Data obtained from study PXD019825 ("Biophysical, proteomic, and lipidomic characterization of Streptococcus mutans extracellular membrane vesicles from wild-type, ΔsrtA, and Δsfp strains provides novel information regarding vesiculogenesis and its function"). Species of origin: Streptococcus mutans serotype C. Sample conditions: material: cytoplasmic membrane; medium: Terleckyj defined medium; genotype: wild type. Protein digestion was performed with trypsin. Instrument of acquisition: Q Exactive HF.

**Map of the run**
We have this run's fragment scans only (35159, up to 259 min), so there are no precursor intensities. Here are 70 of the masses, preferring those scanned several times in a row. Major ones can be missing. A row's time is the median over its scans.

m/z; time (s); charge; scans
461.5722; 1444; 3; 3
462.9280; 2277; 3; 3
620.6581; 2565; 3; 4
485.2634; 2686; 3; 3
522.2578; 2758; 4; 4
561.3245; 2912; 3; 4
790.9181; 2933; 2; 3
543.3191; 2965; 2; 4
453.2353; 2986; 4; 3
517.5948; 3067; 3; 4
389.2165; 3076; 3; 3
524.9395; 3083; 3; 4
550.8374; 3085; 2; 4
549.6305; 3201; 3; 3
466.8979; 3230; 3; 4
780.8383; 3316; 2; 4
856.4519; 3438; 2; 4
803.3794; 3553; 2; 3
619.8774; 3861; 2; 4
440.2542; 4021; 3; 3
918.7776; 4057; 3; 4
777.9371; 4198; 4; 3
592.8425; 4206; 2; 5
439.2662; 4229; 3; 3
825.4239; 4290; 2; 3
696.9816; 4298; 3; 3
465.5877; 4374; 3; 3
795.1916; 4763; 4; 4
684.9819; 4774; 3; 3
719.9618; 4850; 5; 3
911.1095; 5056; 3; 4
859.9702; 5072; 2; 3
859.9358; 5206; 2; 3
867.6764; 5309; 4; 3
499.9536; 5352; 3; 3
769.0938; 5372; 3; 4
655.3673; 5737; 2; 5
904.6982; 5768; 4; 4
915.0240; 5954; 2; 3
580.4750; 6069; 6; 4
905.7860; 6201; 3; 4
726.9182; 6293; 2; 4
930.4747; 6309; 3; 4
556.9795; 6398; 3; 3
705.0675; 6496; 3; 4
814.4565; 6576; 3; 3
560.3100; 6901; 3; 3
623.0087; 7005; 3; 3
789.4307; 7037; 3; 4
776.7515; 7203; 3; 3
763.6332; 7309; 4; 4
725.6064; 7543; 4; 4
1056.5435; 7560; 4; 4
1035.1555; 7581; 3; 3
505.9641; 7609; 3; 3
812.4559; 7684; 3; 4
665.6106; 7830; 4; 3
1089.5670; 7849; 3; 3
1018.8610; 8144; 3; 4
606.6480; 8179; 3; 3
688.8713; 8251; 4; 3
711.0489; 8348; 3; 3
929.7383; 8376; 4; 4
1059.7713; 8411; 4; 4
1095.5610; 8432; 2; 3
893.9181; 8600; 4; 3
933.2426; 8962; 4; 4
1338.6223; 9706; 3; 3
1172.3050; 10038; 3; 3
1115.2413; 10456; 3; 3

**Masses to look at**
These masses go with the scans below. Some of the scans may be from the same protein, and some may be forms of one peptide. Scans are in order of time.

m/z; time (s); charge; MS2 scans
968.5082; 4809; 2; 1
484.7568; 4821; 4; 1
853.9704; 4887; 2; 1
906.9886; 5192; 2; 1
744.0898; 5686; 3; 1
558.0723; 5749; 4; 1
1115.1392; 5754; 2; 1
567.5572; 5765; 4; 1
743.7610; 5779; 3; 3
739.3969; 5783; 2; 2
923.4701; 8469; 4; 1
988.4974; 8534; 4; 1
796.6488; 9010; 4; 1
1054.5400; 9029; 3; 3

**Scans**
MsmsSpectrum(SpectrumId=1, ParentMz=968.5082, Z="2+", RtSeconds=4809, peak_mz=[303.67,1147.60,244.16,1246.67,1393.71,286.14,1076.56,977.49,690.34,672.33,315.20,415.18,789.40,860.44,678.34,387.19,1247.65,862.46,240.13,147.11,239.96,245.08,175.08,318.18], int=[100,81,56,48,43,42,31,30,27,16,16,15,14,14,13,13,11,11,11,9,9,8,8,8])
Best match: VADEKFVAVDALSFEAPK
Probability correct: 0.99
From: Large ribosomal subunit protein uL4 (rplD, A0AAX1K1J5)
Marked peaks: y1 = 147.11, y2 = 244.16, y3 = 315.20, y6 = 678.34, y8 = 862.46, y9 = 977.49, y10 = 1076.56, y11 = 1147.60, y12 = 1246.67, y13 = 1393.71, b3 = 286.14, b4 = 415.18, b6 = 690.34, b7 = 789.40, b8 = 860.44, b6-H2O = 672.33, int DE = 245.08

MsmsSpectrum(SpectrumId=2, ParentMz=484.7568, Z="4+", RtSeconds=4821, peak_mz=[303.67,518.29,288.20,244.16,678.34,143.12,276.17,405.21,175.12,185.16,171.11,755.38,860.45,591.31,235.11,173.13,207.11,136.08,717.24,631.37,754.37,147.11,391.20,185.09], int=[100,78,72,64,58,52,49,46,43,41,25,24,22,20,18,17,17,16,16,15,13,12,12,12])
The same neutral mass as scan 1, at another charge and at about the same time. Shared peaks include that scan's b8, y1, y2 and y6.
Best match: VADEKFVAVDALSFEAPK
Probability correct: 0.90
From: Large ribosomal subunit protein uL4 (rplD, A0AAX1K1J5)
Marked peaks: y1 = 147.11, y2 = 244.16, y5 = 591.31, y6 = 678.34, b2 = 171.11, b8 = 860.45, a2 = 143.12, int EKF = 405.21

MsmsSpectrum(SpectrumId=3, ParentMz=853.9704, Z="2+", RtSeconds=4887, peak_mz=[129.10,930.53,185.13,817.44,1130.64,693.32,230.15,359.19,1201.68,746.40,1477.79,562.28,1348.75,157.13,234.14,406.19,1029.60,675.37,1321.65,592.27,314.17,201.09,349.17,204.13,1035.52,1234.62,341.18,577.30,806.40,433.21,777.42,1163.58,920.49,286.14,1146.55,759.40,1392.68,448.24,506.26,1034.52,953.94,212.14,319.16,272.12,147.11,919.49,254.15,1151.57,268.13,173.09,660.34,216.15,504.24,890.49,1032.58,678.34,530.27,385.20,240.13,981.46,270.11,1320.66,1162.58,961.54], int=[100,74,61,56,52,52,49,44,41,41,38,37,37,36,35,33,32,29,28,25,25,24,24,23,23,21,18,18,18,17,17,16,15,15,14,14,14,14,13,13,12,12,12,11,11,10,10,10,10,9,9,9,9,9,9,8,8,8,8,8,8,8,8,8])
Best match: TKEFATVLAALNVDSK
Probability correct: 0.99
From: Large ribosomal subunit protein uL4 (rplD, A0AAX1K1J5)
Marked peaks: y1 = 147.11, y2 = 234.14, y3 = 349.17, y4 = 448.24, y5 = 562.28, y6 = 675.37, y7 = 746.40, y8 = 817.44, y9 = 930.53, y10 = 1029.60, y11 = 1130.64, y12 = 1201.68, y13 = 1348.75, y14 = 1477.79, b2 = 230.15, b3 = 359.19, b4 = 506.26, b5 = 577.30, b6 = 678.34, b7 = 777.42, b8 = 890.49, b9 = 961.54, b10 = 1032.58, y1-H2O = 129.10, b2-H2O = 212.14, b3-H2O = 341.18, b6-H2O = 660.34, b7-H2O = 759.40, int AT = 173.09
Looks chimeric with: LAEASAQDLITWSDGK [z=2] - b2 = 185.13, y2 = 204.13, b3 = 314.17, y3 = 319.16, y4 = 406.19, y5 = 592.27, y6 = 693.32, y7 = 806.40, y8 = 919.49, y9 = 1034.52, y10 = 1162.58

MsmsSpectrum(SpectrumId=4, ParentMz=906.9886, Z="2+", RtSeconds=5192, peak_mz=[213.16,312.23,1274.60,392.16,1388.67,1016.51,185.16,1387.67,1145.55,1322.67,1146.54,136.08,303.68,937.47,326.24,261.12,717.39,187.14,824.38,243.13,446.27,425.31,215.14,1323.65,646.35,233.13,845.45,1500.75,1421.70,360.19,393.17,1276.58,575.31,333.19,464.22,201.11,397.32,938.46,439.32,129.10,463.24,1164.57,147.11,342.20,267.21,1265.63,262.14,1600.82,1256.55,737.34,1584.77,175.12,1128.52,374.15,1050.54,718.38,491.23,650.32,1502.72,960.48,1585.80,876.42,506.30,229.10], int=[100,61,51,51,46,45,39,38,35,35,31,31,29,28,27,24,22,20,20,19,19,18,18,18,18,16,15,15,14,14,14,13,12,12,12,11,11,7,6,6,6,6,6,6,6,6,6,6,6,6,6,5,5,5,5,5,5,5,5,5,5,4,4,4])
Best match: VLVILEEGNQAAELSAR via the M+1 peak
Probability correct: 0.60
Not ruled out: something else 0.40
From: Large ribosomal subunit protein uL4 (rplD, A0AAX1K1J5), if the peptide is right
Marked peaks: y1 = 175.12, y3 = 333.19, y4 = 446.27, y5 = 575.31, y6 = 646.35, y7 = 717.39, y8 = 845.45, y10 = 1016.51, y11 = 1145.55, y12 = 1274.60, y13 = 1387.67, y14 = 1500.75, b2 = 213.16, b3 = 312.23, b4 = 425.31, y11-NH3 = 1128.52, a2 = 185.16, a4 = 397.32, int LE-CO = 215.14, int LE = 243.13, int LVI = 326.24, int LVIL = 439.32, y13 M+1 = 1388.67

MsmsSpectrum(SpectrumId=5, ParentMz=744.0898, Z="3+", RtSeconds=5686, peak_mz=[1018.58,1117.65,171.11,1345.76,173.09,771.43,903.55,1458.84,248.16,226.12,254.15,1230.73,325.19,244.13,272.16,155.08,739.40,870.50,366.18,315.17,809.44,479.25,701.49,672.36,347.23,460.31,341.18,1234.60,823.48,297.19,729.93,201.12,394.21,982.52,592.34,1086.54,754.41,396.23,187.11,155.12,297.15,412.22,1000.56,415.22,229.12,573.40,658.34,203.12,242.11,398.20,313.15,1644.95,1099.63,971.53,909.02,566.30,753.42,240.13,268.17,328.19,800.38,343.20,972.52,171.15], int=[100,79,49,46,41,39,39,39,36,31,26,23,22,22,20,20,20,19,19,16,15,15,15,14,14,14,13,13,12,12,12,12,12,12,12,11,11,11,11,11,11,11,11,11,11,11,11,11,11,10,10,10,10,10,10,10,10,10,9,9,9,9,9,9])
Best match: VATAATASVLDIVN(deam)SDKLLVTK
Probability correct: 0.99
From: Large ribosomal subunit protein uL4 (rplD, A0AAX1K1J5)
Marked peaks: y2 = 248.16, y3 = 347.23, y4 = 460.31, y5 = 573.40, y6 = 701.49, y8 = 903.55, y9 = 1018.58, y10 = 1117.65, y11 = 1230.73, y12 = 1345.76, y13 = 1458.84, y13++ = 729.93, y15 = 1644.95, y17++ = 909.02, b2 = 171.11, b3 = 272.16, b4 = 343.20, y9-H2O = 1000.56, y10-H2O = 1099.63, b3-H2O = 254.15, b4-H2O = 325.19, b5-H2O = 396.23, b9-H2O = 754.41, b11-H2O = 982.52, int AT-H2O = 155.08, int AT = 173.09, int SV = 187.11, int VT = 201.12, int LD = 229.12, int DK = 244.13, int ATAA = 315.17, int VLD = 328.19

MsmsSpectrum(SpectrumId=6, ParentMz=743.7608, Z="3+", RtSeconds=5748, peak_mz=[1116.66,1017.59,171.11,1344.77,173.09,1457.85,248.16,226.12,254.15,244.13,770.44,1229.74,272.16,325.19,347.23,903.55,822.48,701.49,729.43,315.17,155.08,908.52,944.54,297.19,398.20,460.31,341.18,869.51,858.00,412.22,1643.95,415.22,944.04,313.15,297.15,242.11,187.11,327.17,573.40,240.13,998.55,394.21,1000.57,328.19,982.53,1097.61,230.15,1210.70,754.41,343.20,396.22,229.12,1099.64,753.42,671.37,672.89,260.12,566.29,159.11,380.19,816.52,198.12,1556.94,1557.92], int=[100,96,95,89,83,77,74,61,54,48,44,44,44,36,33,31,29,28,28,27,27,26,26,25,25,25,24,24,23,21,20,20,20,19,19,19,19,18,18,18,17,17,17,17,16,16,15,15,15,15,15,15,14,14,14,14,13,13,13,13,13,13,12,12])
Relative to scan 5, the neutral mass is about 0.99 Da lighter. Recurring here: scan 5's b3, b4, y2, y3, y4, y5, y6 and y8. Shifted by that mass: that scan's y9 to 1017.59, y10 to 1116.66, y11 to 1229.74, y12 to 1344.77, y13 to 1457.85.
Best match: VATAATASVLDIVNSDKLLVTK
Probability correct: 0.99
From: Large ribosomal subunit protein uL4 (rplD, A0AAX1K1J5)
Marked peaks: y2 = 248.16, y3 = 347.23, y4 = 460.31, y5 = 573.40, y6 = 701.49, y7 = 816.52, y8 = 903.55, y9 = 1017.59, y10 = 1116.66, y11 = 1229.74, y12 = 1344.77, y12++ = 672.89, y13 = 1457.85, y13++ = 729.43, y15 = 1643.95, y15++ = 822.48, y16++ = 858.00, y17++ = 908.52, y18++ = 944.04, b2 = 171.11, b3 = 272.16, b4 = 343.20, y2-H2O = 230.15, y9-NH3 = 1000.57, y10-NH3 = 1099.64, b3-H2O = 254.15, b4-H2O = 325.19, b5-H2O = 396.22, b9-H2O = 754.41, int AT-H2O = 155.08, int SV-CO = 159.11, int AT = 173.09, int SV = 187.11, int LD = 229.12, int TAS-H2O = 242.11, int DK = 244.13, int TAS = 260.12, int ATAA = 315.17, int VLD = 328.19, int SVLD = 415.22, y18++ M+1 = 944.54

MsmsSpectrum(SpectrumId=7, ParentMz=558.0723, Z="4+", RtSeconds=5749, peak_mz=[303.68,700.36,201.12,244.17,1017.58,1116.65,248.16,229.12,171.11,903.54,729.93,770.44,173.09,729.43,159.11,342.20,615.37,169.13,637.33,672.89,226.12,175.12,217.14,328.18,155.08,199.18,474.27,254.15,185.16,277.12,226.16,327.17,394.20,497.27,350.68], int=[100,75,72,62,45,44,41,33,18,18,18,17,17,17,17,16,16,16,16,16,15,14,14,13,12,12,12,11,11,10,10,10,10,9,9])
Same neutral mass as scan 6, at another charge and at about the same time. Recurring here: that scan's b2, y2, y8, y9, y10, y12++ and y13++.
Best match: VATAATASVLDIVNSDKLLVTK
Probability correct: 0.90
From: Large ribosomal subunit protein uL4 (rplD, A0AAX1K1J5)
Marked peaks: y2 = 248.16, y8 = 903.54, y9 = 1017.58, y10 = 1116.65, y11++ = 615.37, y12++ = 672.89, y13++ = 729.43, b2 = 171.11, y14-NH3++ = 770.44, b3-H2O = 254.15, b6-H2O = 497.27, a3 = 244.17, int VLD = 328.18, int LDI = 342.20

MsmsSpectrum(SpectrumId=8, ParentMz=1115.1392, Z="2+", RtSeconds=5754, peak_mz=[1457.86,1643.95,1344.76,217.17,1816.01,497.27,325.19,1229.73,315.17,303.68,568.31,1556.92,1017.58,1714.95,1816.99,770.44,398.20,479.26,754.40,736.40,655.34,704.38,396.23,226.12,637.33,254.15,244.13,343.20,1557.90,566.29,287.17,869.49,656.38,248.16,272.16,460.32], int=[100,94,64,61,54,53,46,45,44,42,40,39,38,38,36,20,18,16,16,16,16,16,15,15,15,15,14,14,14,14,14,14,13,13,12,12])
Same neutral mass as scan 6, in a different charge state and at about the same time. Shared peaks include that scan's b4, y2, y4, y9, y11, y12, y13 and y15.
Best match: VATAATASVLDIVNSDKLLVTK
Probability correct: 0.99
From: Large ribosomal subunit protein uL4 (rplD, A0AAX1K1J5)
Marked peaks: y2 = 248.16, y4 = 460.32, y9 = 1017.58, y11 = 1229.73, y12 = 1344.76, y13 = 1457.86, y14 = 1556.92, y15 = 1643.95, y17 = 1816.01, b3 = 272.16, b4 = 343.20, b3-H2O = 254.15, b4-H2O = 325.19, b5-H2O = 396.23, b6-H2O = 497.27, b7-H2O = 568.31, b8-H2O = 655.34, b9-H2O = 754.40, int DK = 244.13, int ATAA = 315.17

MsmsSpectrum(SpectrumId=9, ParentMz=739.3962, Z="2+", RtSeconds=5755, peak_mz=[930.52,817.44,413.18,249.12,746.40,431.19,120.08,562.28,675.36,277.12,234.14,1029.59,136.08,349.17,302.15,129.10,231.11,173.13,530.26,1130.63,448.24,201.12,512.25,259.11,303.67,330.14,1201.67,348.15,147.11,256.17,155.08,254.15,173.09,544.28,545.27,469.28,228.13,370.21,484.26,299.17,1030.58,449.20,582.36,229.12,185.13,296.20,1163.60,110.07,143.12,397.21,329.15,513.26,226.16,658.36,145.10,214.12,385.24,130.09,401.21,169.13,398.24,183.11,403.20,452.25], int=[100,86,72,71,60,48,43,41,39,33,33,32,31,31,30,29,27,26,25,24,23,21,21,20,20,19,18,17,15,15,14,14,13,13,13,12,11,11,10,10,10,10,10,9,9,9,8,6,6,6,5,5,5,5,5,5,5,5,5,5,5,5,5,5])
Compared with scan 3, this peptide measures about 229.15 Da lighter. Shared peaks include scan 3's y5, y6, y7, y8, y9, y10, y11 and y12. Shifted by that mass: that scan's b4 to 277.12 (b2 here), b5 to 348.15 (b3 here), b6 to 449.20 (b4 here).
Best match: EFATVLAALNVDSK
Probability correct: 0.99
From: Large ribosomal subunit protein uL4 (rplD, A0AAX1K1J5)
Marked peaks: y1 = 147.11, y2 = 234.14, y3 = 349.17, y4 = 448.24, y5 = 562.28, y6 = 675.36, y7 = 746.40, y8 = 817.44, y9 = 930.52, y10 = 1029.59, y11 = 1130.63, y12 = 1201.67, b2 = 277.12, b3 = 348.15, b4 = 449.20, y1-H2O = 129.10, y1-NH3 = 130.09, y5-H2O = 544.28, b2-H2O = 259.11, b3-H2O = 330.14, b4-H2O = 431.19, b5-H2O = 530.26, a2 = 249.12, int AT-CO = 145.10, int AT-H2O = 155.08, int AT = 173.09, int TV-CO = 173.13, int TV-H2O = 183.11, int LA = 185.13, int TV = 201.12, int NV = 214.12, int LN = 228.13, int LAA = 256.17, int ALN = 299.17, int NVD = 329.15, int AALN = 370.21, int ATVL = 385.24, F immonium = 120.08

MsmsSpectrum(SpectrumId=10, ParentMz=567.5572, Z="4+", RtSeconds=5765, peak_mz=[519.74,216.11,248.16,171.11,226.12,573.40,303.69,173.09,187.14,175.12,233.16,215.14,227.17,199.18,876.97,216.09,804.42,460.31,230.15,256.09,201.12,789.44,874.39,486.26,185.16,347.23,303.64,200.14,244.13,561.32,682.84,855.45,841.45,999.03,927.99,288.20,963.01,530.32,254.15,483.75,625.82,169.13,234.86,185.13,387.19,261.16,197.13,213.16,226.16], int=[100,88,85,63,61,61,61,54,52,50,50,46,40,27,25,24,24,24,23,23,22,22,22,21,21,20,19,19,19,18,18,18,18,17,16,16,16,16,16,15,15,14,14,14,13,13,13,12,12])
Best match: VATAATASVLDIVNSDKLLVTK plus a calcium ion in place of two protons (+37.947 Da), site not determined
Probability correct: 0.40
Not ruled out: something else 0.60
From: Large ribosomal subunit protein uL4 (rplD, A0AAX1K1J5), if the peptide is right
Marked peaks: y2 = 248.16, y3 = 347.23, y4 = 460.31, y5 = 573.40, y15++ = 841.45, y16++ = 876.97, y18++ = 963.01, b2 = 171.11, y2-H2O = 230.15, y14-NH3++ = 789.44, b3-H2O = 254.15, int ATA-H2O = 226.12, int ATA = 244.13

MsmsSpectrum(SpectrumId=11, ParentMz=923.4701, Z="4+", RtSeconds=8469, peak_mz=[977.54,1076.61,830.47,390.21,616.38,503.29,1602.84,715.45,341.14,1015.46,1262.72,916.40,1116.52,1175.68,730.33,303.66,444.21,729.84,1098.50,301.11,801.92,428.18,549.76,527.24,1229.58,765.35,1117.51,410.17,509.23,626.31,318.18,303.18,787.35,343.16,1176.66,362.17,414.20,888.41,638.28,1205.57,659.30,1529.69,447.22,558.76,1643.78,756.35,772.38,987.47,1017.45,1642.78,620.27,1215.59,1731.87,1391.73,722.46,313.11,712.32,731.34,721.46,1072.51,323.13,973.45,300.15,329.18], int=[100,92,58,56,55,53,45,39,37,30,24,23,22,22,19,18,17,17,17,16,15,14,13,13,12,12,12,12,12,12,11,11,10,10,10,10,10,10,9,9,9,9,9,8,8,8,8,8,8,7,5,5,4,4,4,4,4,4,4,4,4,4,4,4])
Best match: DQTGKEAGEVTLNDAIFGIEPNESVVFDVIISQR
Probability correct: 0.99
From: Large ribosomal subunit protein uL4 (rplD, A0AAX1K1J5)
Marked peaks: y2 = 303.18, y3 = 390.21, y4 = 503.29, y5 = 616.38, y6 = 715.45, y7 = 830.47, y8 = 977.54, y9 = 1076.61, y10 = 1175.68, y11 = 1262.72, y12 = 1391.73, y14 = 1602.84, y14++ = 801.92, y15 = 1731.87, b6 = 659.30, b7 = 730.33, b8 = 787.35, b9 = 916.40, b10 = 1015.46, b11 = 1116.52, b11++ = 558.76, b12 = 1229.58, b14++ = 729.84, b15 = 1529.69, b15++ = 765.35, b16 = 1642.78, b7-H2O = 712.32, b11-H2O = 1098.50, b11-H2O++ = 549.76, b15-H2O++ = 756.35, a9 = 888.41, a10 = 987.47, int DAI = 300.15, int NDA = 301.11, int IFG = 318.18, int EPN-H2O = 323.13, int KEA = 329.18, int EPN = 341.14, int LND = 343.16, int VFD = 362.17, int LNDA = 414.20, int PNES = 428.18, int TLND = 444.21, int DAIF = 447.22, int PNESV = 527.24, int PNESVV = 626.31, b16 M+1 = 1643.78

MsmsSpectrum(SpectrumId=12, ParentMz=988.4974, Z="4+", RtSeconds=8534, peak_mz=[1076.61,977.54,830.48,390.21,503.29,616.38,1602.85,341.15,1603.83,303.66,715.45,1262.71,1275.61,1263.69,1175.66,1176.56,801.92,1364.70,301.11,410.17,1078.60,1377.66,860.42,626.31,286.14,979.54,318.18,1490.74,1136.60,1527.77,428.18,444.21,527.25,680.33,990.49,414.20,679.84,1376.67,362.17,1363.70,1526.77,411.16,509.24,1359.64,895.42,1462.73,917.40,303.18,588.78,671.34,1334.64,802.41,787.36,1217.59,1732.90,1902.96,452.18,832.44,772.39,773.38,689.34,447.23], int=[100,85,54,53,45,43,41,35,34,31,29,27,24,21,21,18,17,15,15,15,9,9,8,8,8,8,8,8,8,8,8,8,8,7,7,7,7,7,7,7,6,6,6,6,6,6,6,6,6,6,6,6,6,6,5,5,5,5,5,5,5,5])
Compared with scan 11, the neutral mass is about 260.11 Da heavier. The peaks in common include scan 11's y6, y7, y8, y9, y10, y11, y14 and y14++. Moved by the same mass, divided by the ion's charge: that scan's b15++ to 895.42 (b17++ here).
Best match: LFDQTGKEAGEVTLNDAIFGIEPNESVVFDVIISQR
Probability correct: 0.90
From: Large ribosomal subunit protein uL4 (rplD, A0AAX1K1J5)
Marked peaks: y2 = 303.18, y3 = 390.21, y4 = 503.29, y5 = 616.38, y6 = 715.45, y7 = 830.48, y8 = 977.54, y9 = 1076.61, y10 = 1175.66, y11 = 1262.71, y14 = 1602.85, y14++ = 801.92, b9 = 990.49, b11 = 1176.56, b11++ = 588.78, b12 = 1275.61, b13 = 1376.67, b15 = 1603.83, b15++ = 802.41, b17++ = 895.42, b18 = 1902.96, b7-H2O = 772.39, b7-NH3 = 773.38, b13-NH3 = 1359.64, b13-H2O++ = 679.84, b13-NH3++ = 680.33, int GEV = 286.14, int NDA = 301.11, int IFG = 318.18, int EPN = 341.15, int VFD = 362.17, int LNDA = 414.20, int PNES = 428.18, int TLND = 444.21, int DAIF = 447.23, int PNESV = 527.25, int PNESVV = 626.31

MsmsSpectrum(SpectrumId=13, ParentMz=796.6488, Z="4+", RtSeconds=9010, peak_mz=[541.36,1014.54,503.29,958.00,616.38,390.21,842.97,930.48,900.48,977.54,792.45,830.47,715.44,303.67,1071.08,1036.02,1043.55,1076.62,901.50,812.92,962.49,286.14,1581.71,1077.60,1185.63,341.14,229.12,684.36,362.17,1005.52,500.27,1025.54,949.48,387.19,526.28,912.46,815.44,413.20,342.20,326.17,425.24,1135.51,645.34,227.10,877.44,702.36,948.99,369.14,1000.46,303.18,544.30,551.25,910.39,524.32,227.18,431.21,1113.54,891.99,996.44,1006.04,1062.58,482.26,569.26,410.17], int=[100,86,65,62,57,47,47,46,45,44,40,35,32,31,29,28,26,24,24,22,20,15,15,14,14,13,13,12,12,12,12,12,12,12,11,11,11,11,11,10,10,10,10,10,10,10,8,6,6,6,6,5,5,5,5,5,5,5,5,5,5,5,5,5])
Best match: EAGEVTLNDAIFGIEPNESVVFDVIISQR with a sodium ion in place of a proton (+21.982 Da) (unlocalised)
Probability correct: 0.40
Not ruled out: something else 0.60
From: Large ribosomal subunit protein uL4 (rplD, A0AAX1K1J5), if the peptide is right
Marked peaks: y2 = 303.18, y3 = 390.21, y4 = 503.29, y5 = 616.38, y6 = 715.44, y7 = 830.47, y8 = 977.54, y9 = 1076.62, y14++ = 812.92, y15++ = 877.44, y17++ = 962.49, y18++ = 1036.02, b10 = 1000.46, b11 = 1113.54, b4-H2O = 369.14, b6-H2O = 569.26, int GEV = 286.14, int EPN = 341.14, int VFD = 362.17, int GEVT = 387.19

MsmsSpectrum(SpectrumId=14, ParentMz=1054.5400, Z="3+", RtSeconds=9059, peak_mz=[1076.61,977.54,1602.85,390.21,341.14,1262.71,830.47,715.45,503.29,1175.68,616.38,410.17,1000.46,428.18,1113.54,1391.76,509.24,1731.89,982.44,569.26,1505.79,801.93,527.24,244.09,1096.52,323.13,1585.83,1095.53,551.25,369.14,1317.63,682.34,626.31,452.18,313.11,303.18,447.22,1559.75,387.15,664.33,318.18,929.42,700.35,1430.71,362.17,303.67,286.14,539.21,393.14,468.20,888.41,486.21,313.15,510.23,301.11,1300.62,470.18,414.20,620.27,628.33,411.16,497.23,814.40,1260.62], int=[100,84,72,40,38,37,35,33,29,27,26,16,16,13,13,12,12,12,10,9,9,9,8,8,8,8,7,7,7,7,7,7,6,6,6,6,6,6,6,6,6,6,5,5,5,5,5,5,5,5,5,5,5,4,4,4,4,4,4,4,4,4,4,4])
Relative to scan 11, this peptide measures about 529.25 Da lighter. Shared peaks include that scan's y8, y9, y10, y11, y12, y14, y14++ and y15. Moved by the same mass: that scan's b9 to 387.15 (b4 here), b12 to 700.35 (b7 here), b15 to 1000.46 (b10 here), b16 to 1113.54 (b11 here).
Best match: EAGEVTLNDAIFGIEPNESVVFDVIISQR
Probability correct: 0.99
From: Large ribosomal subunit protein uL4 (rplD, A0AAX1K1J5)
Marked peaks: y2 = 303.18, y3 = 390.21, y4 = 503.29, y5 = 616.38, y6 = 715.45, y7 = 830.47, y8 = 977.54, y9 = 1076.61, y10 = 1175.68, y11 = 1262.71, y12 = 1391.76, y13 = 1505.79, y14 = 1602.85, y14++ = 801.93, y15 = 1731.89, b4 = 387.15, b7 = 700.35, b8 = 814.40, b9 = 929.42, b10 = 1000.46, b11 = 1113.54, b12 = 1260.62, b13 = 1317.63, b14 = 1430.71, b15 = 1559.75, y14-NH3 = 1585.83, b4-H2O = 369.14, b5-H2O = 468.20, b6-H2O = 569.26, b7-H2O = 682.34, b10-H2O = 982.44, b11-H2O = 1095.53, b11-NH3 = 1096.52, int NE = 244.09, int GEV = 286.14, int NDA = 301.11, int IFG = 318.18, int EPN-H2O = 323.13, int EPN = 341.14, int VFD = 362.17, int LNDA = 414.20, int PNES = 428.18, int DAIF = 447.22, int EPNE = 470.18, int PNESV = 527.24, int PNESVV = 626.31

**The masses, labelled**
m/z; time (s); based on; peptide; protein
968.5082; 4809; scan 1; VADEKFVAVDALSFEAPK; rplD
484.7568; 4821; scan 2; VADEKFVAVDALSFEAPK; rplD
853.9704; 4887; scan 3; TKEFATVLAALNVDSK; rplD
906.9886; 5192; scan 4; VLVILEEGNQAAELSAR via the M+1 peak (uncertain); rplD, if the peptide is right
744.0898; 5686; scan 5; VATAATASVLDIVN(deam)SDKLLVTK; rplD
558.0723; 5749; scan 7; VATAATASVLDIVNSDKLLVTK; rplD
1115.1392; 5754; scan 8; VATAATASVLDIVNSDKLLVTK; rplD
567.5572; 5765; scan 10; VATAATASVLDIVNSDKLLVTK + a calcium ion in place of two protons (+37.947 Da) (site open) (only a guess); rplD, if the peptide is right
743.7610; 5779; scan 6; VATAATASVLDIVNSDKLLVTK; rplD
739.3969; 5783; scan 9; EFATVLAALNVDSK; rplD
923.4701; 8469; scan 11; DQTGKEAGEVTLNDAIFGIEPNESVVFDVIISQR; rplD
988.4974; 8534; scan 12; LFDQTGKEAGEVTLNDAIFGIEPNESVVFDVIISQR; rplD
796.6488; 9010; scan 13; EAGEVTLNDAIFGIEPNESVVFDVIISQR + a sodium ion in place of a proton (+21.982 Da) (site open) (only a guess); rplD, if the peptide is right
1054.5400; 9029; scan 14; EAGEVTLNDAIFGIEPNESVVFDVIISQR; rplD

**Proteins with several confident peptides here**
- Scans 1, 2, 3, 5, 6, 7, 8, 9, 11, 12 and 14: 7 peptides of Large ribosomal subunit protein uL4 (rplD, A0AAX1K1J5). These scans cover residues 6-41, 118-151 and 175-196 of its 207 residues. Scans 4, 10 and 13 may belong here too.